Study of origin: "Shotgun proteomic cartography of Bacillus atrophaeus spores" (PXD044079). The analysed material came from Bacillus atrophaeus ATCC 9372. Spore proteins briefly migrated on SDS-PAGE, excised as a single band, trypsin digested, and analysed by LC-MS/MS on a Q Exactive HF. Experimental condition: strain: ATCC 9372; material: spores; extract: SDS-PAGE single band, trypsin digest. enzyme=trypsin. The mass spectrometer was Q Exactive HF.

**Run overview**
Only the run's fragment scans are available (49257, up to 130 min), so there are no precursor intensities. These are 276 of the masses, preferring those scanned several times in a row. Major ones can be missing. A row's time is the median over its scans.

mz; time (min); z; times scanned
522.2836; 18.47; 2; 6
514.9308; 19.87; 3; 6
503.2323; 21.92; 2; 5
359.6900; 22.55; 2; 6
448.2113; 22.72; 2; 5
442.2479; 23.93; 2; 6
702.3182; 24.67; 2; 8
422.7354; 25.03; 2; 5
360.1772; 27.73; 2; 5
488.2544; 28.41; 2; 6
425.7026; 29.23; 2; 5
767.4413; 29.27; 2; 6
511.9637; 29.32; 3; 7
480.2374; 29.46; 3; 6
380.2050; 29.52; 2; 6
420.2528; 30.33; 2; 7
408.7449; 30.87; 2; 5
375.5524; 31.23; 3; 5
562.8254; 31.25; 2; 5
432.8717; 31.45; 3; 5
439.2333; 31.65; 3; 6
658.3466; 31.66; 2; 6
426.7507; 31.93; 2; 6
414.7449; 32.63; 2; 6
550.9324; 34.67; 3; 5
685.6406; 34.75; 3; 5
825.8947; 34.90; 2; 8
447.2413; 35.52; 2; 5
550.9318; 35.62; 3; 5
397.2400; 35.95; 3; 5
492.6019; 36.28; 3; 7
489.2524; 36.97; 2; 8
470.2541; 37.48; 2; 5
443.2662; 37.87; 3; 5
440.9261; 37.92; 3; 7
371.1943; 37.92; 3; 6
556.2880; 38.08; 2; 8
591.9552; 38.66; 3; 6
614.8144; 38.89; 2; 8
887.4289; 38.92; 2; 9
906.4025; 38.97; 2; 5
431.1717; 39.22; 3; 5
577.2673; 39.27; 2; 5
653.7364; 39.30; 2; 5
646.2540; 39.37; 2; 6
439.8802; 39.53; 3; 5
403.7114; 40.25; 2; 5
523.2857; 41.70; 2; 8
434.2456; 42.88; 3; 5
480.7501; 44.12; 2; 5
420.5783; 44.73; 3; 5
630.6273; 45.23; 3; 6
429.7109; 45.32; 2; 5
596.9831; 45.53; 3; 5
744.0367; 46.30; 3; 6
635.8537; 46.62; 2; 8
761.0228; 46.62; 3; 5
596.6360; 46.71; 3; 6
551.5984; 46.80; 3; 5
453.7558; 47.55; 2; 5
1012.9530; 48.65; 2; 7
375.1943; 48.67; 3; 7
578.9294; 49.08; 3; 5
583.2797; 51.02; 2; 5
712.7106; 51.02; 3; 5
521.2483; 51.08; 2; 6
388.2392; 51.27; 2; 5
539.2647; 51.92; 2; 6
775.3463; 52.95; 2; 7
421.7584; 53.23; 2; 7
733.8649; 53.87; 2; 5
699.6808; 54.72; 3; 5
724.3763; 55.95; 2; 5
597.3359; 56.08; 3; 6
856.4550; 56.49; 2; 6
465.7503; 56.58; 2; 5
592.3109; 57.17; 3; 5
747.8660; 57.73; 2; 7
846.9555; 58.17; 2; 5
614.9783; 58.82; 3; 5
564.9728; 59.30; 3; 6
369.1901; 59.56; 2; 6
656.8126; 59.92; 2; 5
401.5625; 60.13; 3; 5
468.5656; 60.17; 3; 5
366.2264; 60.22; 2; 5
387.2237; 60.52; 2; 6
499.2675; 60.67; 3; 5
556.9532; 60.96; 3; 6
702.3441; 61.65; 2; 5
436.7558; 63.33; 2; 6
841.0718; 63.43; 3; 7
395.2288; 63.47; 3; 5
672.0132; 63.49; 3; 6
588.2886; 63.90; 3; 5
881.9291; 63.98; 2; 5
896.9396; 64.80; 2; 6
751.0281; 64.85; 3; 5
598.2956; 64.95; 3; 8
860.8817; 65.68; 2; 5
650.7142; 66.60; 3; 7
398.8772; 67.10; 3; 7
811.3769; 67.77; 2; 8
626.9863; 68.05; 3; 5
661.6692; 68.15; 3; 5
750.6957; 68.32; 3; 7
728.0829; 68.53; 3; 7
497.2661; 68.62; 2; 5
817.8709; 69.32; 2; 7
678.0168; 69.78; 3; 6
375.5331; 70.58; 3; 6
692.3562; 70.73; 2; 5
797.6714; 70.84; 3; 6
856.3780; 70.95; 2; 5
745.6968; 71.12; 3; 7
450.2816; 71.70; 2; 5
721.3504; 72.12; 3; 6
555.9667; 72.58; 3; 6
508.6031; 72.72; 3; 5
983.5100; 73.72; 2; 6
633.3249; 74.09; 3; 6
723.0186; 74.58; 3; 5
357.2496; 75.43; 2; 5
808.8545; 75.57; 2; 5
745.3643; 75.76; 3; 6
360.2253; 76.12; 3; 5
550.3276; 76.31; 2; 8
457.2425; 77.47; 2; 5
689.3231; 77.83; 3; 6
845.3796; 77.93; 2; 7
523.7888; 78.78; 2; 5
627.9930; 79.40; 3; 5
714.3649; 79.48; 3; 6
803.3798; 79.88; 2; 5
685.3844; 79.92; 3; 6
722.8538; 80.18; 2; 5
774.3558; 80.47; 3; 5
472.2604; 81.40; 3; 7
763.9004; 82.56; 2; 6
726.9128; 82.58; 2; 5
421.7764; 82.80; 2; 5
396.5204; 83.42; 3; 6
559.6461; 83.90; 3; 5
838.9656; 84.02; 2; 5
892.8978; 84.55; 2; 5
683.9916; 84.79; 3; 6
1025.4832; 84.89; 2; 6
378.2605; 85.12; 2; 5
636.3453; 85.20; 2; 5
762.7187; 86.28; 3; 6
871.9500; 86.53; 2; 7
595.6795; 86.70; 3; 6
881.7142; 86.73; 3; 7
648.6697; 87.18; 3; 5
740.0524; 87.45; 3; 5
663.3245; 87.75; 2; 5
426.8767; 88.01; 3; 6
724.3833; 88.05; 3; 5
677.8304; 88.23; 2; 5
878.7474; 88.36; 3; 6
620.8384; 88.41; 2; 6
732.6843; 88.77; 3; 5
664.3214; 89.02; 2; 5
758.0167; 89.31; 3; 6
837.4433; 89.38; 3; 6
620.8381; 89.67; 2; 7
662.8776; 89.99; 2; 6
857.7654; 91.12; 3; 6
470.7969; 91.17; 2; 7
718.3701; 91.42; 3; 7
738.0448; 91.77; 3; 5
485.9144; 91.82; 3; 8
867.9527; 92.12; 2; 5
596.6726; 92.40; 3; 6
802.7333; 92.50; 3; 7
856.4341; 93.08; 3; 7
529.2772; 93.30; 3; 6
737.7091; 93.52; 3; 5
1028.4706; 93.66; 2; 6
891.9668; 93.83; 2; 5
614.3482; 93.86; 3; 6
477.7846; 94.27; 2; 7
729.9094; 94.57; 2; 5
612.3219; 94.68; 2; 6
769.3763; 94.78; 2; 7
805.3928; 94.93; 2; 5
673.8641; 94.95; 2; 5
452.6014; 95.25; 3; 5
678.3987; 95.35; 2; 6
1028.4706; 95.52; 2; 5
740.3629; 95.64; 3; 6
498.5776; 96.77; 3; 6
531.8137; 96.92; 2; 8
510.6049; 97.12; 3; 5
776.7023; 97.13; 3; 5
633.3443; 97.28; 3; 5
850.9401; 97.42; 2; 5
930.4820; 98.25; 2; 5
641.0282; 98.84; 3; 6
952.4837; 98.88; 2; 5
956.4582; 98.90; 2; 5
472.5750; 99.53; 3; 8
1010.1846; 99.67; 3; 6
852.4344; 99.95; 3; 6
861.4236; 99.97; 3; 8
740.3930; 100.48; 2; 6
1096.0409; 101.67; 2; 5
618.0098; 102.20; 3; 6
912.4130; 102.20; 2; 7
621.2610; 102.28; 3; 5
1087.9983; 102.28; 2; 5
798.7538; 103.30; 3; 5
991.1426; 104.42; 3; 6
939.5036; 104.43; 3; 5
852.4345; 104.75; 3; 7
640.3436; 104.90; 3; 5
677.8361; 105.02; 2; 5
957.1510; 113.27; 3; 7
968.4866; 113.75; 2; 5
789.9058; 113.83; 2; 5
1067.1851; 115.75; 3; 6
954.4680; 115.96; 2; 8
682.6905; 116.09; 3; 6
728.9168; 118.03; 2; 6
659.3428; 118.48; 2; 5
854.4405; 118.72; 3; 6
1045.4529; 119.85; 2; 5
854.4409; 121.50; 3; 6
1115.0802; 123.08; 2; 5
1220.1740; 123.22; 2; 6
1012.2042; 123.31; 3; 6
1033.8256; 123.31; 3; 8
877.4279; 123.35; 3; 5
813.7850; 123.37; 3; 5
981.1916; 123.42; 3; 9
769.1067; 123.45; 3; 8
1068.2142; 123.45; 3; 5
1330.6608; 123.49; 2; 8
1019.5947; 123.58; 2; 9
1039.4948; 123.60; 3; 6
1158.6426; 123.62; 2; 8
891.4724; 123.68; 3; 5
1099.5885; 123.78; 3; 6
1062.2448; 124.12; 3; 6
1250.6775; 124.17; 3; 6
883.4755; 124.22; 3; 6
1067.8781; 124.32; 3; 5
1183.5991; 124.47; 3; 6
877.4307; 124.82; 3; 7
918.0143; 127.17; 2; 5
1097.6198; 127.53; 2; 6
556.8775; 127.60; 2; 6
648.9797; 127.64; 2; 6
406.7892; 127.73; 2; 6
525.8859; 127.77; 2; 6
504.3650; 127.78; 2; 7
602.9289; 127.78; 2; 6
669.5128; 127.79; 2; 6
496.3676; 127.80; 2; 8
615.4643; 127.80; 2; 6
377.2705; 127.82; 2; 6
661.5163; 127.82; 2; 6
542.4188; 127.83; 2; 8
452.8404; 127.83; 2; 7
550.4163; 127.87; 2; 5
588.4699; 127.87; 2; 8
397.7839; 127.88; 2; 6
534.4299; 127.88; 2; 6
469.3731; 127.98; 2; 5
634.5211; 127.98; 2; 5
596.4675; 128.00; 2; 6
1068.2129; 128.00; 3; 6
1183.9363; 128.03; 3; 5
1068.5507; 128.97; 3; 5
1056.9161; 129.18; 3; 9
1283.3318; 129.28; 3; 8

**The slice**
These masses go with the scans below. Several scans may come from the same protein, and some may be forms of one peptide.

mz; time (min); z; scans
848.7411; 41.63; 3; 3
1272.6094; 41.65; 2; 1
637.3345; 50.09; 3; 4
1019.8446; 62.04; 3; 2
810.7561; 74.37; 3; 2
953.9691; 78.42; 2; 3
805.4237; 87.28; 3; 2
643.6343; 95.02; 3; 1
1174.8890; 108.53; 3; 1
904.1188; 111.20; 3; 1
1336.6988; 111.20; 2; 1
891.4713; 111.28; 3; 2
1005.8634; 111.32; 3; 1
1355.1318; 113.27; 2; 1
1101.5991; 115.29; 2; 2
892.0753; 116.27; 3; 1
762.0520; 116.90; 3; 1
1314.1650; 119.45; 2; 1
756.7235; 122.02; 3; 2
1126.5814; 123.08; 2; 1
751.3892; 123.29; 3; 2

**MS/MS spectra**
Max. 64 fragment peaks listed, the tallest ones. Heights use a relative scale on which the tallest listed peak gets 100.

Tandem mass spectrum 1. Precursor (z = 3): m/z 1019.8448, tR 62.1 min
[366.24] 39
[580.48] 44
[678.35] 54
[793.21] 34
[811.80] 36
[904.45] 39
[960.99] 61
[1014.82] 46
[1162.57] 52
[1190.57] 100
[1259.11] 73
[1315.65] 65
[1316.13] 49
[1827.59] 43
Putative peptide: AGAEVIHGSLSDIHTSGHGGQEEQKLMLR
Conf.: weak
Other possibilities: none
Protein: Ribonuclease J (rnj, A0ABM5LVU7), if the peptide is right
Assigned peaks:
904.45 → y(16)++
960.99 → y(17)++
1190.57 → y(22)++
1259.11 → y(23)++
1315.65 → y(24)++
678.35 → b(7)+

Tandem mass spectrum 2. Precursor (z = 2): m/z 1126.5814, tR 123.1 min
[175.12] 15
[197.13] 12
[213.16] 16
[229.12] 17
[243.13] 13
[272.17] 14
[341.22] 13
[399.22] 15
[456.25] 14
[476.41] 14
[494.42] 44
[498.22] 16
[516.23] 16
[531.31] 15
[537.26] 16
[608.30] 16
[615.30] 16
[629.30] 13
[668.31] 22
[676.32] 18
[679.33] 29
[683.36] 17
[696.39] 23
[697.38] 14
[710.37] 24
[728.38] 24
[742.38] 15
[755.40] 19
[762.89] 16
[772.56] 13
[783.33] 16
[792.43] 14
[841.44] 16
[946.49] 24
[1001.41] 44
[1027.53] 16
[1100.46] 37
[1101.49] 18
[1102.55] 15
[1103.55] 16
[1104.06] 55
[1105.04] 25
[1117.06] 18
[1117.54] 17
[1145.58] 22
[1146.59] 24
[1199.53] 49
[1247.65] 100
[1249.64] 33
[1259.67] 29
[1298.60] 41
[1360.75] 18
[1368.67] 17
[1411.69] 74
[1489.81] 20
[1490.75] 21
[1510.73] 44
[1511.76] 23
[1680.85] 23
Putative peptide: ILSEEGLVIVVVSMDMNEFK
Conf.: very strong
Other possibilities: none
Protein: Ribonuclease J (rnj, A0ABM5LVU7)
Assigned peaks:
537.26 → y(4)+
668.31 → y(5)+
783.33 → y(6)+
1001.41 → y(8)+
1100.46 → y(9)+
1199.53 → y(10)+
1298.60 → y(11)+
1411.69 → y(12)+
1510.73 → y(13)+
1680.85 → y(15)+
629.30 → b(6)+
742.38 → b(7)+
841.44 → b(8)+
399.22 → internal EGLV

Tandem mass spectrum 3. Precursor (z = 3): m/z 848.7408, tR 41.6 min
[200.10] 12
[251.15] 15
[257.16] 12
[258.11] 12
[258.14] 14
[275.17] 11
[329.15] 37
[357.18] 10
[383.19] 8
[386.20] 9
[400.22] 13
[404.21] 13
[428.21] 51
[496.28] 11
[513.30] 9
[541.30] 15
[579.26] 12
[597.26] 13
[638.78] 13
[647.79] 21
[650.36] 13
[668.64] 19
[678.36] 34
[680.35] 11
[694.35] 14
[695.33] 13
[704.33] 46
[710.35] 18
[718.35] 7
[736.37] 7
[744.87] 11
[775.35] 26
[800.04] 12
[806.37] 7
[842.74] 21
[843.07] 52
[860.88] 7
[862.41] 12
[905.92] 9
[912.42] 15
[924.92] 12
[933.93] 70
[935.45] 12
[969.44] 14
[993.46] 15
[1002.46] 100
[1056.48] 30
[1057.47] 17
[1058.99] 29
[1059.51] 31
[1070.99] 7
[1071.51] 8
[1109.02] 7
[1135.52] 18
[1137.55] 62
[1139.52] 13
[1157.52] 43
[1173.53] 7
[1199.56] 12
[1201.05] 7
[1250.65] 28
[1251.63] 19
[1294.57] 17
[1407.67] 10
Putative peptide: AGAEVIHGSLSDIHTSGHGGQEEQK
Conf.: very strong
Other possibilities: none
Protein: Ribonuclease J (rnj, A0ABM5LVU7)
Assigned peaks:
275.17 → y(2)+
404.21 → y(3)+
718.35 → y(6)+
775.35 → y(7)+
912.42 → y(8)+
969.44 → y(9)+
1056.48 → y(10)+
1157.52 → y(11)+
579.26 → y(11)++
1294.57 → y(12)+
647.79 → y(12)++
1407.67 → y(13)+
704.33 → y(13)++
933.93 → y(18)++
1002.46 → y(19)++
1058.99 → y(20)++
200.10 → b(3)+
329.15 → b(4)+
428.21 → b(5)+
541.30 → b(6)+
678.36 → b(7)+
1137.55 → b(12)+
1250.65 → b(13)+
694.35 → b(14)++
744.87 → b(15)++
1070.99 → b(22)++
1135.52 → b(23)++
1199.56 → b(24)++
257.16 → y(2)-H2O+
258.14 → y(2)-NH3+
386.20 → y(3)-H2O+
1139.52 → y(11)-H2O+
638.78 → y(12)-H2O++
695.33 → y(13)-H2O++
924.92 → y(18)-H2O++
993.46 → y(19)-H2O++
400.22 → a(5)+
513.30 → a(6)+
842.74 → p-H2O+++
843.07 → p-NH3+++
251.15 → internal IH
258.11 → internal QE
357.18 → internal GAEV

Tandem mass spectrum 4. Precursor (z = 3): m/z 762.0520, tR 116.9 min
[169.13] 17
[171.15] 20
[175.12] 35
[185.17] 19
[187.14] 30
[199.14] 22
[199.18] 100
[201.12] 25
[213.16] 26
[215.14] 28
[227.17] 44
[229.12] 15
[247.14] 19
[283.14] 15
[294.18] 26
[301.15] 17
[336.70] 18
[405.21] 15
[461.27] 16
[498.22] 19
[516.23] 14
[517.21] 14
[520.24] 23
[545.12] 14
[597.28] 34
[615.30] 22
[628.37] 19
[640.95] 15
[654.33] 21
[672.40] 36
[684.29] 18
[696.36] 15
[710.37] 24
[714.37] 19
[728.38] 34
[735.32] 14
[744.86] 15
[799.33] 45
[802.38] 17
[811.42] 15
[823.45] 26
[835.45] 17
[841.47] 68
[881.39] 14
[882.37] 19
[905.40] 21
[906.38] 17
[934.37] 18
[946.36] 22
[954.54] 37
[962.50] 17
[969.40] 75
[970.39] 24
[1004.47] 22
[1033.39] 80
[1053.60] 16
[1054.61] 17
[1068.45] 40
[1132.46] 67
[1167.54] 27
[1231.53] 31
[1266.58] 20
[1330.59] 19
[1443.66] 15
Relative to scan 2, the neutral mass is about 31.99 Da heavier. Moved by the same mass: scan 2's y(8)+ to 1033.39, y(9)+ to 1132.46, y(10)+ to 1231.53, y(11)+ to 1330.59, y(12)+ to 1443.66.
Putative peptide: ILSEEGLVIVVVSM[Oxidation]DM[Oxidation]NEFK
Conf.: strong
Other possibilities: none
Protein: Ribonuclease J (rnj, A0ABM5LVU7)
Assigned peaks:
294.18 → y(2)+
684.29 → y(5)+
799.33 → y(6)+
946.36 → y(7)+
1033.39 → y(8)+
517.21 → y(8)++
1132.46 → y(9)+
1231.53 → y(10)+
1330.59 → y(11)+
1443.66 → y(12)+
227.17 → b(2)+
841.47 → b(8)+
954.54 → b(9)+
1053.60 → b(10)+
405.21 → y(3)-H2O+
520.24 → y(4)-NH3+
882.37 → y(7)-CH4SO+
969.40 → y(8)-CH4SO+
1068.45 → y(9)-CH4SO+
823.45 → b(8)-H2O+
199.18 → a(2)+
1054.61 → b(10)+ isotope

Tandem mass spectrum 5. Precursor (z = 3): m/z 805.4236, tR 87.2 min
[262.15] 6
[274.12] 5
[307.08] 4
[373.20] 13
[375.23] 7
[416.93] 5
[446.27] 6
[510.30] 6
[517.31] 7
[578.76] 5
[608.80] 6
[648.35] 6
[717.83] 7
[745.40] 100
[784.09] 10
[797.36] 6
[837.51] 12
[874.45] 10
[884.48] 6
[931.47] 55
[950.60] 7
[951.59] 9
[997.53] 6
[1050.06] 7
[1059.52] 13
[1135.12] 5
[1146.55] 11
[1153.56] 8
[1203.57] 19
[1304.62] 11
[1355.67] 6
Putative peptide: IPANKVTILC[Carbamidomethyl]TGSQGEPMAALSR
Conf.: very strong
Other possibilities: none
Protein: Ribonuclease J (rnj, A0ABM5LVU7)
Assigned peaks:
262.15 → y(2)+
375.23 → y(3)+
446.27 → y(4)+
517.31 → y(5)+
648.35 → y(6)+
745.40 → y(7)+
373.20 → y(7)++
874.45 → y(8)+
931.47 → y(9)+
1059.52 → y(10)+
1146.55 → y(11)+
1203.57 → y(12)+
1304.62 → y(13)+
837.51 → b(8)+
950.60 → b(9)+
510.30 → internal PANKV

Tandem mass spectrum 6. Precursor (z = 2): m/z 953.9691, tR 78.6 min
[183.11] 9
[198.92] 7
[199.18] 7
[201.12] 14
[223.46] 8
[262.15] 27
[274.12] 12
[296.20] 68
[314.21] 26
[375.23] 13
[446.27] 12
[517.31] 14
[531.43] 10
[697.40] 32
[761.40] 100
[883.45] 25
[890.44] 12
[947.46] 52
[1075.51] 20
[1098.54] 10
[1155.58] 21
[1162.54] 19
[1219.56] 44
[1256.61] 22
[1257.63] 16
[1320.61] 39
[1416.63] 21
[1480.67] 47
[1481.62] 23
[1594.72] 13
Compared with scan 5, this peptide measures about 507.33 Da lighter. The peaks in common include scan 5's y(2)+, y(3)+, y(4)+ and y(5)+.
Putative peptide: VTILC[Carbamidomethyl]TGSQGEPM[Oxidation]AALSR
Conf.: very strong
Other possibilities: none
Protein: Ribonuclease J (rnj, A0ABM5LVU7)
Assigned peaks:
262.15 → y(2)+
375.23 → y(3)+
446.27 → y(4)+
517.31 → y(5)+
761.40 → y(7)+
890.44 → y(8)+
947.46 → y(9)+
1075.51 → y(10)+
1162.54 → y(11)+
1219.56 → y(12)+
1320.61 → y(13)+
1480.67 → y(14)+
201.12 → b(2)+
314.21 → b(3)+
697.40 → y(7)-CH4SO+
1155.58 → y(12)-CH4SO+
1256.61 → y(13)-CH4SO+
183.11 → b(2)-H2O+
296.20 → b(3)-H2O+
274.12 → internal LC[Carbamidomethyl]

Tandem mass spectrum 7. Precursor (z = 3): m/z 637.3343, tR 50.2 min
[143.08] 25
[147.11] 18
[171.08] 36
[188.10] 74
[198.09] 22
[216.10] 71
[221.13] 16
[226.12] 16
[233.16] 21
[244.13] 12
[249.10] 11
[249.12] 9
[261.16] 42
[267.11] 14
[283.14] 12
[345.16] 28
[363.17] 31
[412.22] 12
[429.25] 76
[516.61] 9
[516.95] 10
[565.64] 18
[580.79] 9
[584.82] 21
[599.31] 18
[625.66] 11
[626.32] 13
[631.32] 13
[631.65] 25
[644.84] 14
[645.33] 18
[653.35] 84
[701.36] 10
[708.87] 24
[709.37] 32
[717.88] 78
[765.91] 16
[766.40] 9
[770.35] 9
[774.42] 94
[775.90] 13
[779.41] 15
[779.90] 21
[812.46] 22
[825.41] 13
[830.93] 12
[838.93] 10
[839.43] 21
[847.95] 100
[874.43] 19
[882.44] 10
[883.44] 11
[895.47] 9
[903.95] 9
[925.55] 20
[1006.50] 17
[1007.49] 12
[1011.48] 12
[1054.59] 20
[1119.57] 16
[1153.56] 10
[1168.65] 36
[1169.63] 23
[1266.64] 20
Putative peptide: NTFIEHNEINRIPANK
Conf.: very strong
Other possibilities: none
Protein: Ribonuclease J (rnj, A0ABM5LVU7)
Assigned peaks:
147.11 → y(1)+
261.16 → y(2)+
429.25 → y(4)+
812.46 → y(7)+
925.55 → y(8)+
1054.59 → y(9)+
1168.65 → y(10)+
584.82 → y(10)++
653.35 → y(11)++
717.88 → y(12)++
774.42 → y(13)++
516.61 → y(13)+++
847.95 → y(14)++
565.64 → y(14)+++
216.10 → b(2)+
363.17 → b(3)+
825.41 → b(14)++
882.44 → b(15)++
244.13 → y(2)-NH3+
412.22 → y(4)-NH3+
644.84 → y(11)-NH3++
708.87 → y(12)-H2O++
709.37 → y(12)-NH3++
765.91 → y(13)-NH3++
839.43 → y(14)-NH3++
198.09 → b(2)-H2O+
345.16 → b(3)-H2O+
188.10 → a(2)+
631.32 → p-H2O+++
631.65 → p-NH3+++
221.13 → internal TF-CO
249.10 → internal EH-H2O
249.12 → internal TF
267.11 → internal EH
283.14 → internal PAN
516.95 → y(13)+++ isotope
645.33 → y(11)-NH3++ isotope

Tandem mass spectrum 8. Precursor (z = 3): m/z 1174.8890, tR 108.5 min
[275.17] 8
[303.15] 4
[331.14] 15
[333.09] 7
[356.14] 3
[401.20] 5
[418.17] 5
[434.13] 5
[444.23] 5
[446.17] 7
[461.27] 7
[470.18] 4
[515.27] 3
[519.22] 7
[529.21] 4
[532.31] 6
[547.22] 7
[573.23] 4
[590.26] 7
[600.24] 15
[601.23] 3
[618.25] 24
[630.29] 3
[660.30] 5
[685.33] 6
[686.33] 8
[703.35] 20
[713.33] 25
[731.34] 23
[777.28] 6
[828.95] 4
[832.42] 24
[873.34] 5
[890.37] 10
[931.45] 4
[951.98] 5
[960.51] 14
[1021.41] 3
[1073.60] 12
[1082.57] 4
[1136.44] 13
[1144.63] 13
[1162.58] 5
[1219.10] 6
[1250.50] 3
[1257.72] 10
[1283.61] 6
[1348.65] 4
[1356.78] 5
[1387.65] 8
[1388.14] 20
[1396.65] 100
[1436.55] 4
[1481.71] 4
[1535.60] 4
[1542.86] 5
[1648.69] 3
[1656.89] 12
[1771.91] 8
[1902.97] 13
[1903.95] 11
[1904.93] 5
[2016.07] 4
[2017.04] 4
Putative peptide: LATDC[Carbamidomethyl]GIPEENC[Carbamidomethyl]FIMDNGEVLALKGNEASVAGK
Conf.: very strong
Other possibilities: none
Protein: Ribonuclease J (rnj, A0ABM5LVU7)
Assigned peaks:
275.17 → y(3)+
461.27 → y(5)+
532.31 → y(6)+
832.42 → y(9)+
960.51 → y(10)+
1073.60 → y(11)+
1144.63 → y(12)+
1257.72 → y(13)+
1356.78 → y(14)+
1542.86 → y(16)+
1656.89 → y(17)+
828.95 → y(17)++
1771.91 → y(18)+
1902.97 → y(19)+
951.98 → y(19)++
1219.10 → y(23)++
1283.61 → y(24)++
1396.65 → y(26)++
1481.71 → y(28)++
401.20 → b(4)+
618.25 → b(6)+
731.34 → b(7)+
1387.65 → y(26)-H2O++
1388.14 → y(26)-NH3++
600.24 → b(6)-H2O+
713.33 → b(7)-H2O+
590.26 → a(6)+
703.35 → a(7)+
331.14 → internal C[Carbamidomethyl]GI
333.09 → internal DC[Carbamidomethyl]G
356.14 → internal PEE
434.13 → internal TDC[Carbamidomethyl]G
446.17 → internal DC[Carbamidomethyl]GI

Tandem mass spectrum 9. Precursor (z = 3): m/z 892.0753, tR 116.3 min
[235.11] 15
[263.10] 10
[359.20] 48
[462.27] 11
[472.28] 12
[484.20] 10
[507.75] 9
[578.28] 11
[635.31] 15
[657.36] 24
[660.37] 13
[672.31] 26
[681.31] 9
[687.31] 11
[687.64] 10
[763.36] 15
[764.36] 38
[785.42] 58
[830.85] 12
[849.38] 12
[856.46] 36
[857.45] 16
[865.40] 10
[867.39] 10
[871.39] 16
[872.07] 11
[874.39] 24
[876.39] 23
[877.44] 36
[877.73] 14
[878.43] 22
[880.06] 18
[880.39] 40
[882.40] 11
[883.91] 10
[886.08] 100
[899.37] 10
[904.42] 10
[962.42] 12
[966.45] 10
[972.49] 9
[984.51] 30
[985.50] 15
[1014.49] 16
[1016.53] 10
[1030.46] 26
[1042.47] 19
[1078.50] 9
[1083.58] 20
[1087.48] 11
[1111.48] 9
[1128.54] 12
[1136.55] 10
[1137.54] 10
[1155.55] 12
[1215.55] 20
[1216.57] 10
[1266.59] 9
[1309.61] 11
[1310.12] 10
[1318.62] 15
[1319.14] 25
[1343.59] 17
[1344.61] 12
Putative peptide: ESGDLIHDAQELISNHLETVMER, carrying a calcium ion in place of two protons (+37.947 Da) at an undetermined site
Conf.: weak
Other possibilities: none
Protein: Ribonuclease J (rnj, A0ABM5LVU7), if the peptide is right
Assigned peaks:
635.31 → y(5)+
764.36 → y(6)+
877.44 → y(7)+
1014.49 → y(8)+
507.75 → y(8)++
1128.54 → y(9)+
1215.55 → y(10)+
904.42 → y(15)++
1030.46 → y(17)++
867.39 → b(8)+
830.85 → b(15)++
899.37 → b(16)++
1078.50 → y(18)-NH3++
484.20 → b(5)-H2O+
849.38 → b(8)-H2O+
1111.48 → b(20)-H2O++
886.08 → p-H2O+++

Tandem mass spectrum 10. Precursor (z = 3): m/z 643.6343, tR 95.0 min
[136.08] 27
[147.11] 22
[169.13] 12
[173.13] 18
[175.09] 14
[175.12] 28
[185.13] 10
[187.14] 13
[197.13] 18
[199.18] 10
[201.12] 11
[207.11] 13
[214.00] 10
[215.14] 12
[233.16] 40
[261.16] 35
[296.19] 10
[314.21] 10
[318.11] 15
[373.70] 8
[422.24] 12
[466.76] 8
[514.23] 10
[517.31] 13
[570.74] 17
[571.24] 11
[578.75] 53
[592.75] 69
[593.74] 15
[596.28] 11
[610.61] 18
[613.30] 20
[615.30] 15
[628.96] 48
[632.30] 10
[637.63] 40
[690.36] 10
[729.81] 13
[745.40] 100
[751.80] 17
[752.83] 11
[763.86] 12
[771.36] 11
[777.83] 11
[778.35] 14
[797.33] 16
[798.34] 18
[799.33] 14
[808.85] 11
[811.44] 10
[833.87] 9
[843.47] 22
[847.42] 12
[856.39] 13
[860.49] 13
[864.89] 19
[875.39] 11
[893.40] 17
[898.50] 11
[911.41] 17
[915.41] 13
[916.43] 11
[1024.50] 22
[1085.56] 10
Putative peptide: VTILC[Carbamidomethyl]TGSQGEPMAALSR with a calcium ion in place of two protons (+37.947 Da); the site is not settled
Conf.: weak
Other possibilities: none
Protein: Ribonuclease J (rnj, A0ABM5LVU7), if the peptide is right
Assigned peaks:
175.12 → y(1)+
517.31 → y(5)+
592.75 → y(11)++
751.80 → y(14)++
864.89 → y(16)++
915.41 → y(17)++
610.61 → y(17)+++
201.12 → b(2)+
314.21 → b(3)+
296.19 → b(3)-H2O+
173.13 → a(2)+
637.63 → p-H2O+++

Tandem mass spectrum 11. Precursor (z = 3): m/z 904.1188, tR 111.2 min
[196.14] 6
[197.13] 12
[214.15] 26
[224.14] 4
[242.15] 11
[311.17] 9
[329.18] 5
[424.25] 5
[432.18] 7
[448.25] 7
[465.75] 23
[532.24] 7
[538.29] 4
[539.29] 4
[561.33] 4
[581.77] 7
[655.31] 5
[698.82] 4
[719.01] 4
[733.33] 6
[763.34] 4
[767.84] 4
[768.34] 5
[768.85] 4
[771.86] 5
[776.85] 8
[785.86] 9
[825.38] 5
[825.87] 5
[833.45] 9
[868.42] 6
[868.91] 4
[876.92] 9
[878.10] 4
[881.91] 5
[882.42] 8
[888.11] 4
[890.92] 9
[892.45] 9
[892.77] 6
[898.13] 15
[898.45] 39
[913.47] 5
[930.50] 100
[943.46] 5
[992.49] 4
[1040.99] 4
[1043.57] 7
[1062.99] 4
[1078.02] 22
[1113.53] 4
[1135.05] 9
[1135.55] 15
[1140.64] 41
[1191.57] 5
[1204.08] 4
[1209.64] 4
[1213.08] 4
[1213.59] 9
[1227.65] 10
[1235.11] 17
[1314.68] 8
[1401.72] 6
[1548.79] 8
Putative peptide: QISINPGDTVVFSSSPIPGNTISVSR, carrying a potassium ion in place of a proton (+37.956 Da) at an undetermined site
Conf.: strong
Other possibilities: none
Protein: Ribonuclease J (rnj, A0ABM5LVU7)
Assigned peaks:
448.25 → y(4)+
561.33 → y(5)+
833.45 → y(8)+
930.50 → y(9)+
465.75 → y(9)++
1043.57 → y(10)+
1140.64 → y(11)+
1227.65 → y(12)+
1314.68 → y(13)+
1401.72 → y(14)+
1548.79 → y(15)+
1078.02 → y(21)++
1135.05 → y(22)++
1191.57 → y(23)++
1235.11 → y(24)++
242.15 → b(2)+
329.18 → b(3)+
913.47 → y(9)-NH3+
1209.64 → y(12)-H2O+
992.49 → y(19)-NH3++
224.14 → b(2)-H2O+
311.17 → b(3)-H2O+
424.25 → b(4)-H2O+
538.29 → b(5)-H2O+
539.29 → b(5)-NH3+
214.15 → a(2)+
898.13 → p-H2O+++
898.45 → p-NH3+++
1135.55 → y(22)++ isotope

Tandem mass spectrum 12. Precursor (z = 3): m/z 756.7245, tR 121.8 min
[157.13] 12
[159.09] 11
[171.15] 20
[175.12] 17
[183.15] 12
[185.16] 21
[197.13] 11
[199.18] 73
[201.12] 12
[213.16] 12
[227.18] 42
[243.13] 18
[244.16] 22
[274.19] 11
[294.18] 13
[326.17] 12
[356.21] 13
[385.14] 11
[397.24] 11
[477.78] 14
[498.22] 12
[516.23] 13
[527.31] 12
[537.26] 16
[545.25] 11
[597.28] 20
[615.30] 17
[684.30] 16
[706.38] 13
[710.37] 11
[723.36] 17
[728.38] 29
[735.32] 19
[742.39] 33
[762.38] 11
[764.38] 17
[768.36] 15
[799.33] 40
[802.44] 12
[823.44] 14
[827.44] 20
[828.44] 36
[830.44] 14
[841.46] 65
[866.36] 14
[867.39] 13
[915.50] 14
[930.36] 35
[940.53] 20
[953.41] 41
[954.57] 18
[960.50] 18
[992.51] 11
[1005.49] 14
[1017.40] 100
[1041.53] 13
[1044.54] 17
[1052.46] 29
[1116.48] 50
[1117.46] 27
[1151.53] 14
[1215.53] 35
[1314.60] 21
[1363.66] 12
Against scan 4, this peptide measures about 15.98 Da lighter. Recurring here: that scan's b(2)+, b(8)+, y(2)+, y(5)+ and y(6)+. Shifted by that mass: that scan's y(7)+ to 930.36, y(8)+ to 1017.40, y(9)+ to 1116.48, y(10)+ to 1215.53, y(11)+ to 1314.60.
Putative peptide: ILSEEGLVIVVVSMDM[Oxidation]NEFK
Conf.: very strong
Other possibilities: none
Protein: Ribonuclease J (rnj, A0ABM5LVU7)
Assigned peaks:
294.18 → y(2)+
537.26 → y(4)+
684.30 → y(5)+
799.33 → y(6)+
930.36 → y(7)+
1017.40 → y(8)+
1116.48 → y(9)+
1215.53 → y(10)+
1314.60 → y(11)+
227.18 → b(2)+
742.39 → b(7)+
841.46 → b(8)+
954.57 → b(9)+
866.36 → y(7)-CH4SO+
823.44 → b(8)-H2O+
199.18 → a(2)+
185.16 → internal LV-CO
201.12 → internal LS
213.16 → internal LV

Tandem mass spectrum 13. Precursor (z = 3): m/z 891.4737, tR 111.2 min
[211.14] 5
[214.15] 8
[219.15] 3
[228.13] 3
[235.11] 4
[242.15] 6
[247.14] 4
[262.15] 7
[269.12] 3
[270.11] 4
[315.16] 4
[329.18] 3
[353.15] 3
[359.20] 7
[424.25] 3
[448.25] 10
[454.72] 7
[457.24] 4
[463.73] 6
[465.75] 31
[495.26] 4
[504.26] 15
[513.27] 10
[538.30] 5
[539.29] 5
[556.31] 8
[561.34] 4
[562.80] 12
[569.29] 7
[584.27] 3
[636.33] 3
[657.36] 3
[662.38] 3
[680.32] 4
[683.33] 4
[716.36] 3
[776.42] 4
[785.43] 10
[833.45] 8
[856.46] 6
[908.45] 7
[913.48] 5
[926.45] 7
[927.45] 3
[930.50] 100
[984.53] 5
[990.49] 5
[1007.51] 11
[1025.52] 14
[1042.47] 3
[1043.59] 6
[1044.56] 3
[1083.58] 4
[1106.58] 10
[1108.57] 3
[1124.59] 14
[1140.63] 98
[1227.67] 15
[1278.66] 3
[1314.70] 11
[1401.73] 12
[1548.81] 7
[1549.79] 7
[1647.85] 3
Compared with scan 11, this peptide measures about 37.94 Da lighter. The peaks in common include scan 11's y(9)+, y(9)++, y(10)+, y(11)+, y(12)+, y(13)+, y(14)+ and y(15)+.
Putative peptide: QISINPGDTVVFSSSPIPGNTISVSR
Conf.: strong
Other possibilities: none
Protein: Ribonuclease J (rnj, A0ABM5LVU7)
Assigned peaks:
262.15 → y(2)+
448.25 → y(4)+
561.34 → y(5)+
662.38 → y(6)+
776.42 → y(7)+
833.45 → y(8)+
930.50 → y(9)+
465.75 → y(9)++
1043.59 → y(10)+
1140.63 → y(11)+
1227.67 → y(12)+
1314.70 → y(13)+
1401.73 → y(14)+
1548.81 → y(15)+
242.15 → b(2)+
329.18 → b(3)+
556.31 → b(5)+
926.45 → b(9)+
1025.52 → b(10)+
1124.59 → b(11)+
913.48 → y(9)-NH3+
457.24 → y(9)-NH3++
424.25 → b(4)-H2O+
538.30 → b(5)-H2O+
539.29 → b(5)-NH3+
636.33 → b(6)-NH3+
908.45 → b(9)-H2O+
1007.51 → b(10)-H2O+
1106.58 → b(11)-H2O+
214.15 → a(2)+
211.14 → internal PI
219.15 → internal VF-CO
228.13 → internal IN
235.11 → internal FS
247.14 → internal VF
269.12 → internal NPG
270.11 → internal PGD
315.16 → internal SIN
569.29 → internal PGDTVV

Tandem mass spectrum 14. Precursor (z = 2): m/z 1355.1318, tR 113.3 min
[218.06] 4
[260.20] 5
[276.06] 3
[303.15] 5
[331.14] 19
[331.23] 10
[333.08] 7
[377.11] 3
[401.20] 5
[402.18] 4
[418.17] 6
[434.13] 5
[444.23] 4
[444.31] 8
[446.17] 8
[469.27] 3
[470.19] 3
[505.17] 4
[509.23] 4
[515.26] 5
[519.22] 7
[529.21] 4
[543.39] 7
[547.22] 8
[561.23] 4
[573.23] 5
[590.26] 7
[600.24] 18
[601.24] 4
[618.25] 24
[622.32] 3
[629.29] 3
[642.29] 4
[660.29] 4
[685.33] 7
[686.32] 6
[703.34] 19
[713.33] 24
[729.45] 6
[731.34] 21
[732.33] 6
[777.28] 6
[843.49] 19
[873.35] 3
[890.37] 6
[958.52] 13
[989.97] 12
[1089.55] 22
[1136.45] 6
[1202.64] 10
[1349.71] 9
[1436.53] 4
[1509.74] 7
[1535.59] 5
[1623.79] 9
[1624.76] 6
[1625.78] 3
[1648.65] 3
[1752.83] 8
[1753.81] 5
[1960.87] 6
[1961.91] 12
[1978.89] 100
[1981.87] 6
Against scan 8, the neutral mass is about 813.40 Da lighter. Recurring here: that scan's b(4)+, b(6)+ and b(7)+. Moved by the same mass: scan 8's y(11)+ to 260.20 (y(2)+ here), y(12)+ to 331.23 (y(3)+ here), y(13)+ to 444.31 (y(4)+ here), y(14)+ to 543.39 (y(5)+ here), y(16)+ to 729.45 (y(7)+ here).
Putative peptide: LATDC[Carbamidomethyl]GIPEENC[Carbamidomethyl]FIMDNGEVLALK
Conf.: very strong
Other possibilities: none
Protein: Ribonuclease J (rnj, A0ABM5LVU7)
Assigned peaks:
260.20 → y(2)+
331.23 → y(3)+
444.31 → y(4)+
543.39 → y(5)+
729.45 → y(7)+
843.49 → y(8)+
958.52 → y(9)+
1089.55 → y(10)+
1202.64 → y(11)+
1349.71 → y(12)+
1509.74 → y(13)+
1623.79 → y(14)+
1752.83 → y(15)+
989.97 → y(17)++
401.20 → b(4)+
561.23 → b(5)+
618.25 → b(6)+
731.34 → b(7)+
1961.91 → y(17)-NH3+
600.24 → b(6)-H2O+
713.33 → b(7)-H2O+
590.26 → a(6)+
703.34 → a(7)+
218.06 → internal C[Carbamidomethyl]G
276.06 → internal DC[Carbamidomethyl]
331.14 → internal C[Carbamidomethyl]GI
333.08 → internal DC[Carbamidomethyl]G
377.11 → internal TDC[Carbamidomethyl]
434.13 → internal TDC[Carbamidomethyl]G
446.17 → internal DC[Carbamidomethyl]GI
470.19 → internal PEEN

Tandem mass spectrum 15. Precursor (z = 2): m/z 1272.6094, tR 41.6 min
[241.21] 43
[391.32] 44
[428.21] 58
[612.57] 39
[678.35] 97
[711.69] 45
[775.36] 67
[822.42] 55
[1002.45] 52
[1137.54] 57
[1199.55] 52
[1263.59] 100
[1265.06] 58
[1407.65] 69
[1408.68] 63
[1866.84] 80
The same neutral mass as scan 3, at another charge and at about the same time. Shared peaks include scan 3's b(5)+, b(7)+, b(12)+, b(24)++, y(7)+, y(13)+ and y(19)++.
Putative peptide: AGAEVIHGSLSDIHTSGHGGQEEQK
Conf.: strong
Other possibilities: none
Protein: Ribonuclease J (rnj, A0ABM5LVU7)
Assigned peaks:
775.36 → y(7)+
1407.65 → y(13)+
1866.84 → y(18)+
1002.45 → y(19)++
428.21 → b(5)+
678.35 → b(7)+
822.42 → b(9)+
1137.54 → b(12)+
1199.55 → b(24)++
1263.59 → p-H2O++

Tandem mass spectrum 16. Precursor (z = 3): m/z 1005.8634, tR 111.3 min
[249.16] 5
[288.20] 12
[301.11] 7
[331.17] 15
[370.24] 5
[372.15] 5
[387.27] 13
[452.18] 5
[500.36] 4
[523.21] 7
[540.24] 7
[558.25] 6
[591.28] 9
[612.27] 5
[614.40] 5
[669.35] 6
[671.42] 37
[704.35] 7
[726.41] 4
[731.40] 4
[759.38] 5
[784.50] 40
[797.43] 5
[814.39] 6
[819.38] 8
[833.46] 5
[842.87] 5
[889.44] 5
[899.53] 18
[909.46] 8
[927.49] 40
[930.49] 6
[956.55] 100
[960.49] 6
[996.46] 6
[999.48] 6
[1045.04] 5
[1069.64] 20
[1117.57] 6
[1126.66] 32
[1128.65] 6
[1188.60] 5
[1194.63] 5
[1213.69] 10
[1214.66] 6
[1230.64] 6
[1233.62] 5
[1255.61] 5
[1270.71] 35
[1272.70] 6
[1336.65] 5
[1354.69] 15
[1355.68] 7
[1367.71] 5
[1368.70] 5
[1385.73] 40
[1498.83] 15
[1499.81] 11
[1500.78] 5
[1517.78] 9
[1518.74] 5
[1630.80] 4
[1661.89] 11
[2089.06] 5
Putative peptide: GNEASVAGKIPSGSVYIDGSGIGDIGNIVLR
Conf.: very strong
Other possibilities: none
Protein: Ribonuclease J (rnj, A0ABM5LVU7)
Assigned peaks:
288.20 → y(2)+
387.27 → y(3)+
500.36 → y(4)+
614.40 → y(5)+
671.42 → y(6)+
784.50 → y(7)+
899.53 → y(8)+
956.55 → y(9)+
1069.64 → y(10)+
1126.66 → y(11)+
1213.69 → y(12)+
1270.71 → y(13)+
1385.73 → y(14)+
1498.83 → y(15)+
1661.89 → y(16)+
1045.04 → y(21)++
301.11 → b(3)+
372.15 → b(4)+
558.25 → b(6)+
814.39 → b(9)+
927.49 → b(10)+
1255.61 → b(14)+
1354.69 → b(15)+
1517.78 → b(16)+
759.38 → b(16)++
370.24 → y(3)-NH3+
1367.71 → y(14)-H2O+
1368.70 → y(14)-NH3+
540.24 → b(6)-H2O+
612.27 → b(7)-NH3+
669.35 → b(15)-NH3++
1355.68 → b(29)-H2O++
591.28 → internal PSGSVY

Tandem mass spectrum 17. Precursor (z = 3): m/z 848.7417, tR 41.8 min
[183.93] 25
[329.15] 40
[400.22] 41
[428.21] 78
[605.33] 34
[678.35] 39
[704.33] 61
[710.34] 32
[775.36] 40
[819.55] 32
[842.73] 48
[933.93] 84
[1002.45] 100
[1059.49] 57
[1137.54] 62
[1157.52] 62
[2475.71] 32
The same neutral mass as scan 15, at another charge and at about the same time. Shared peaks include scan 15's b(5)+, b(7)+, b(12)+, y(7)+ and y(19)++.
Putative peptide: AGAEVIHGSLSDIHTSGHGGQEEQK
Conf.: strong
Other possibilities: none
Protein: Ribonuclease J (rnj, A0ABM5LVU7)
Assigned peaks:
775.36 → y(7)+
1157.52 → y(11)+
704.33 → y(13)++
933.93 → y(18)++
1002.45 → y(19)++
329.15 → b(4)+
428.21 → b(5)+
678.35 → b(7)+
1137.54 → b(12)+
400.22 → a(5)+
842.73 → p-H2O+++

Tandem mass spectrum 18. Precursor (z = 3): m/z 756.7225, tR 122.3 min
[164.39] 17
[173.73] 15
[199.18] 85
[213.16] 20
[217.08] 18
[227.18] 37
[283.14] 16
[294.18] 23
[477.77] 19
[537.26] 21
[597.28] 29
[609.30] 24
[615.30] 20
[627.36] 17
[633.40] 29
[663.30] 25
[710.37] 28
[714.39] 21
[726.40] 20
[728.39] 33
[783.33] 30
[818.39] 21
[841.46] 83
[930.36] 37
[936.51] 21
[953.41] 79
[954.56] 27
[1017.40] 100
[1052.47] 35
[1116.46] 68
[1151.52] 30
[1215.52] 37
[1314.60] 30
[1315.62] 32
Same precursor as scan 12. A modification may sit on another residue here, which would move the fragments between the two sites. The peaks in common include scan 12's b(9)+, y(2)+, y(4)+, y(7)+, y(8)+, y(9)+, y(10)+ and y(11)+.
Putative peptide: ILSEEGLVIVVVSM[Oxidation]DMNEFK
Conf.: strong
Other possibilities: ILSEEGLVIVVVSMDM[Oxidation]NEFK (very weak)
Protein: Ribonuclease J (rnj, A0ABM5LVU7)
Assigned peaks (top candidate):
294.18 → y(2)+
537.26 → y(4)+
783.33 → y(6)+
930.36 → y(7)+
1017.40 → y(8)+
1116.46 → y(9)+
1215.52 → y(10)+
1314.60 → y(11)+
227.18 → b(2)+
841.46 → b(8)+
954.56 → b(9)+
1052.47 → y(9)-CH4SO+
199.18 → a(2)+
213.16 → internal LV
217.08 → internal SE

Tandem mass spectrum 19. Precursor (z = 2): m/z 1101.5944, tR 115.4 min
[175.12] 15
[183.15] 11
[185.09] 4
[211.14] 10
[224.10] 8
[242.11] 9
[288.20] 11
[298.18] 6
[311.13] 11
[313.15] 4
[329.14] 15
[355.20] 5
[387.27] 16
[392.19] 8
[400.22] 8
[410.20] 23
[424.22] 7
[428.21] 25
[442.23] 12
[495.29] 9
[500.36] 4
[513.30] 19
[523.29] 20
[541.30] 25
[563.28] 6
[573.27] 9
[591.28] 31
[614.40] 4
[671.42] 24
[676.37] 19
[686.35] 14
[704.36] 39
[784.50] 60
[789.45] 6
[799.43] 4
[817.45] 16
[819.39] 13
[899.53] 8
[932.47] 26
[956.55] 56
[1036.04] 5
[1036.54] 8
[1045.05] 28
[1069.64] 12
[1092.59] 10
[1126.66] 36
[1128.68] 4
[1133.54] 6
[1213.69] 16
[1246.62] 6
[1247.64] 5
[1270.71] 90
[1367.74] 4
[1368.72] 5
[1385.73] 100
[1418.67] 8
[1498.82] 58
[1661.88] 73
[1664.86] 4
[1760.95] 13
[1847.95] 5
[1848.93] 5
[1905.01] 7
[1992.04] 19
Against scan 16, the neutral mass is about 813.39 Da lighter. The peaks in common include that scan's y(10)+, y(11)+, y(12)+, y(13)+, y(14)+, y(15)+, y(16)+ and y(21)++. Shifted by that mass: that scan's b(15)+ to 541.30 (b(6)+ here).
Putative peptide: IPSGSVYIDGSGIGDIGNIVLR
Conf.: very strong
Other possibilities: none
Protein: Ribonuclease J (rnj, A0ABM5LVU7)
Assigned peaks:
175.12 → y(1)+
288.20 → y(2)+
387.27 → y(3)+
500.36 → y(4)+
614.40 → y(5)+
671.42 → y(6)+
784.50 → y(7)+
899.53 → y(8)+
956.55 → y(9)+
1069.64 → y(10)+
1126.66 → y(11)+
1213.69 → y(12)+
1270.71 → y(13)+
1385.73 → y(14)+
1498.82 → y(15)+
1661.88 → y(16)+
1760.95 → y(17)+
1905.01 → y(19)+
1992.04 → y(20)+
1045.05 → y(21)++
211.14 → b(2)+
298.18 → b(3)+
355.20 → b(4)+
442.23 → b(5)+
541.30 → b(6)+
704.36 → b(7)+
817.45 → b(8)+
932.47 → b(9)+
1133.54 → b(12)+
1246.62 → b(13)+
1418.67 → b(15)+
1036.04 → y(21)-H2O++
1036.54 → y(21)-NH3++
424.22 → b(5)-H2O+
523.29 → b(6)-H2O+
686.35 → b(7)-H2O+
799.43 → b(8)-H2O+
183.15 → a(2)+
513.30 → a(6)+
676.37 → a(7)+
789.45 → a(8)+
1092.59 → p-H2O++
185.09 → internal PS
224.10 → internal PSG-H2O
242.11 → internal PSG
329.14 → internal PSGS
428.21 → internal PSGSV
591.28 → internal PSGSVY

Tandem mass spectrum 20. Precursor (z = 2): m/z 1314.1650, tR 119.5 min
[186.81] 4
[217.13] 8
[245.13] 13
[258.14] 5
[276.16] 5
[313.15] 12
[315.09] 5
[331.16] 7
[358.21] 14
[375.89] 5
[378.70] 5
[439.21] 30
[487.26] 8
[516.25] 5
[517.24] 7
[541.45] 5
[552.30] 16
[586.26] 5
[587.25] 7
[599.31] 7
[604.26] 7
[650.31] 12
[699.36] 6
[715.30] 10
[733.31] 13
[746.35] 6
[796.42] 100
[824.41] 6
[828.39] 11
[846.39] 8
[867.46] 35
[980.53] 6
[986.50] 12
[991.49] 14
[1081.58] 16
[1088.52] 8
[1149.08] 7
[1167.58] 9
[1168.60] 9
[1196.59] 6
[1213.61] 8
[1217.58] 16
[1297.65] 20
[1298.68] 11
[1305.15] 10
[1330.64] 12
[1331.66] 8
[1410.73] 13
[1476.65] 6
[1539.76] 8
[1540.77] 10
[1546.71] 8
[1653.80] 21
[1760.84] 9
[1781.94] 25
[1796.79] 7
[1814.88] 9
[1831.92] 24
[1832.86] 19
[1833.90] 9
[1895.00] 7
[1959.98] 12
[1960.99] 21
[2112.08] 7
Putative peptide: TTQWSEIKNEITDTLAPFLYEK
Conf.: very strong
Other possibilities: none
Protein: Ribonuclease J (rnj, A0ABM5LVU7)
Assigned peaks:
276.16 → y(2)+
439.21 → y(3)+
552.30 → y(4)+
699.36 → y(5)+
796.42 → y(6)+
867.46 → y(7)+
980.53 → y(8)+
1081.58 → y(9)+
1196.59 → y(10)+
1297.65 → y(11)+
1410.73 → y(12)+
1539.76 → y(13)+
1653.80 → y(14)+
1781.94 → y(15)+
1895.00 → y(16)+
1149.08 → y(19)++
331.16 → b(3)+
517.24 → b(4)+
604.26 → b(5)+
733.31 → b(6)+
846.39 → b(7)+
1088.52 → b(9)+
1217.58 → b(10)+
1330.64 → b(11)+
1546.71 → b(13)+
824.41 → b(14)++
1760.84 → b(15)+
1831.92 → b(16)+
258.14 → y(2)-H2O+
313.15 → b(3)-H2O+
586.26 → b(5)-H2O+
587.25 → b(5)-NH3+
715.30 → b(6)-H2O+
828.39 → b(7)-H2O+
1814.88 → b(16)-NH3+
1167.58 → b(20)-H2O++
1305.15 → p-H2O++
217.13 → internal PF-CO
245.13 → internal PF
358.21 → internal PFL
650.31 → internal PFLYE
1540.77 → y(13)+ isotope

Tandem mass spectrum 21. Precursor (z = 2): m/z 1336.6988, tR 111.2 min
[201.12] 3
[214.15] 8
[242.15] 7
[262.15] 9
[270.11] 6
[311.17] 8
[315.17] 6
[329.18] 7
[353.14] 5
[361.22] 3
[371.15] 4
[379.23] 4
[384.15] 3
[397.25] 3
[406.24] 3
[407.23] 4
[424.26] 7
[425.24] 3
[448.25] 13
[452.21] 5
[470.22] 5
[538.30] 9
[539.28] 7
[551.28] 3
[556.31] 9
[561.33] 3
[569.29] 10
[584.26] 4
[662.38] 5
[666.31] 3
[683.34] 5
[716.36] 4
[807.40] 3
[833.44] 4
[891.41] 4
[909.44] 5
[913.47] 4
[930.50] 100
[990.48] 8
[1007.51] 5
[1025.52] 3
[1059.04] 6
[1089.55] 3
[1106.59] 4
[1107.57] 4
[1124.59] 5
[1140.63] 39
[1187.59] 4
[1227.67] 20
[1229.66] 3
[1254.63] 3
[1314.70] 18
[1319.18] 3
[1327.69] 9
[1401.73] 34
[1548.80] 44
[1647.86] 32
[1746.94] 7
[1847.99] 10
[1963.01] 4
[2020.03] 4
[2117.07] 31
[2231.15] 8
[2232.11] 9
The same neutral mass as scan 13, in a different charge state and at about the same time. The peaks in common include scan 13's y(6)+, y(8)+, y(9)+, y(11)+, y(12)+, y(13)+, y(14)+ and y(15)+.
Putative peptide: QISINPGDTVVFSSSPIPGNTISVSR
Conf.: very strong
Other possibilities: none
Protein: Ribonuclease J (rnj, A0ABM5LVU7)
Assigned peaks:
262.15 → y(2)+
361.22 → y(3)+
448.25 → y(4)+
561.33 → y(5)+
662.38 → y(6)+
833.44 → y(8)+
930.50 → y(9)+
1140.63 → y(11)+
1227.67 → y(12)+
1314.70 → y(13)+
1401.73 → y(14)+
1548.80 → y(15)+
1647.86 → y(16)+
1746.94 → y(17)+
1847.99 → y(18)+
1963.01 → y(19)+
2020.03 → y(20)+
2117.07 → y(21)+
1059.04 → y(21)++
2231.15 → y(22)+
242.15 → b(2)+
329.18 → b(3)+
556.31 → b(5)+
1025.52 → b(10)+
1124.59 → b(11)+
913.47 → y(9)-NH3+
311.17 → b(3)-H2O+
424.26 → b(4)-H2O+
425.24 → b(4)-NH3+
538.30 → b(5)-H2O+
539.28 → b(5)-NH3+
807.40 → b(8)-H2O+
909.44 → b(9)-NH3+
1007.51 → b(10)-H2O+
1106.59 → b(11)-H2O+
1107.57 → b(11)-NH3+
1254.63 → b(12)-NH3+
214.15 → a(2)+
1327.69 → p-H2O++
201.12 → internal IS
270.11 → internal PGD
315.17 → internal SIN
371.15 → internal PGDT
384.15 → internal NPGD
470.22 → internal PGDTV
569.29 → internal PGDTVV

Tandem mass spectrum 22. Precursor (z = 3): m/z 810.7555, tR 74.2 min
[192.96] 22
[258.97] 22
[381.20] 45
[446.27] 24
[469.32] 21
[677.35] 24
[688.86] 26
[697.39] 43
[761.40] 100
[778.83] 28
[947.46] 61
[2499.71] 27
Against scan 5, the neutral mass is about 16.00 Da heavier. Shared peaks include that scan's y(4)+. Shifted by that mass, divided by the ion's charge: that scan's y(7)+ to 761.40, y(7)++ to 381.20, y(9)+ to 947.46.
Putative peptide: IPANKVTILC[Carbamidomethyl]TGSQGEPM[Oxidation]AALSR
Conf.: weak
Other possibilities: none
Protein: Ribonuclease J (rnj, A0ABM5LVU7), if the peptide is right
Assigned peaks:
446.27 → y(4)+
761.40 → y(7)+
381.20 → y(7)++
947.46 → y(9)+

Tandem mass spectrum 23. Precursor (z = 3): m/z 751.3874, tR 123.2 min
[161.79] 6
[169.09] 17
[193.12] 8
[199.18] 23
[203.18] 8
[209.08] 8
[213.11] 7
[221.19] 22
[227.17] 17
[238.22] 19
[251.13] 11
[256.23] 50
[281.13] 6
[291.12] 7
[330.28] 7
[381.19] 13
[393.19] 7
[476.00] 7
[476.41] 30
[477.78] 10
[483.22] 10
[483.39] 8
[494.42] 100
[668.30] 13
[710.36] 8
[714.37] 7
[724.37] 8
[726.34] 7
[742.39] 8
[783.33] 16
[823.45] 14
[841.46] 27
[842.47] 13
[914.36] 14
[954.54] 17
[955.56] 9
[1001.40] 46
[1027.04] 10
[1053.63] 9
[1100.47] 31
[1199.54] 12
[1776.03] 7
Same neutral mass as scan 2, at another charge and at about the same time. The peaks in common include scan 2's b(7)+, b(8)+, y(5)+, y(6)+, y(8)+, y(9)+ and y(10)+.
Putative peptide: ILSEEGLVIVVVSMDMNEFK
Conf.: very strong
Other possibilities: none
Protein: Ribonuclease J (rnj, A0ABM5LVU7)
Assigned peaks:
668.30 → y(5)+
783.33 → y(6)+
914.36 → y(7)+
1001.40 → y(8)+
1100.47 → y(9)+
1199.54 → y(10)+
227.17 → b(2)+
742.39 → b(7)+
841.46 → b(8)+
954.54 → b(9)+
1053.63 → b(10)+
823.45 → b(8)-H2O+
199.18 → a(2)+

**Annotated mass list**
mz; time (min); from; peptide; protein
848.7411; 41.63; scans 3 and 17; AGAEVIHGSLSDIHTSGHGGQEEQK; rnj
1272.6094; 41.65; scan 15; AGAEVIHGSLSDIHTSGHGGQEEQK; rnj
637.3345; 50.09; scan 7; NTFIEHNEINRIPANK; rnj
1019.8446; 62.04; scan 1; AGAEVIHGSLSDIHTSGHGGQEEQKLMLR (uncertain); rnj, if the peptide is right
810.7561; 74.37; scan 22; IPANKVTILC[Carbamidomethyl]TGSQGEPM[Oxidation]AALSR (uncertain); rnj, if the peptide is right
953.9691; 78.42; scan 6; VTILC[Carbamidomethyl]TGSQGEPM[Oxidation]AALSR; rnj
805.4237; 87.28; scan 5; IPANKVTILC[Carbamidomethyl]TGSQGEPMAALSR; rnj
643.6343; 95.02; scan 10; VTILC[Carbamidomethyl]TGSQGEPMAALSR, carrying a calcium ion in place of two protons (+37.947 Da) at an undetermined site (only a guess); rnj, if the peptide is right
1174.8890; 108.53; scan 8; LATDC[Carbamidomethyl]GIPEENC[Carbamidomethyl]FIMDNGEVLALKGNEASVAGK; rnj
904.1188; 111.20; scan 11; QISINPGDTVVFSSSPIPGNTISVSR, carrying a potassium ion in place of a proton (+37.956 Da) at an undetermined site; rnj
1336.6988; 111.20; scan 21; QISINPGDTVVFSSSPIPGNTISVSR; rnj
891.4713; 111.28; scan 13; QISINPGDTVVFSSSPIPGNTISVSR; rnj
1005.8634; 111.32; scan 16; GNEASVAGKIPSGSVYIDGSGIGDIGNIVLR; rnj
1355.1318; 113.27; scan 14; LATDC[Carbamidomethyl]GIPEENC[Carbamidomethyl]FIMDNGEVLALK; rnj
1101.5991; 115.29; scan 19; IPSGSVYIDGSGIGDIGNIVLR; rnj
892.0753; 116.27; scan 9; ESGDLIHDAQELISNHLETVMER, carrying a calcium ion in place of two protons (+37.947 Da) at an undetermined site (only a guess); rnj, if the peptide is right
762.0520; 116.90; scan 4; ILSEEGLVIVVVSM[Oxidation]DM[Oxidation]NEFK; rnj
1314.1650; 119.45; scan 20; TTQWSEIKNEITDTLAPFLYEK; rnj
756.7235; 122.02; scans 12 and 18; ILSEEGLVIVVVSMDM[Oxidation]NEFK; rnj
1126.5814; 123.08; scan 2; ILSEEGLVIVVVSMDMNEFK; rnj
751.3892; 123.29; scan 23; ILSEEGLVIVVVSMDMNEFK; rnj

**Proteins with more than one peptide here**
- Scans 2, 3, 4, 5, 6, 7, 8, 11, 12, 13, 14, 15, 16, 17, 18, 19, 20, 21 and 23: 11 peptides of Ribonuclease J (rnj, A0ABM5LVU7). These scans cover residues 277-310, 318-343, 351-375, 402-456, 460-479 and 520-541 of its 555 residues. Scans 1, 9, 10 and 22 may belong here too.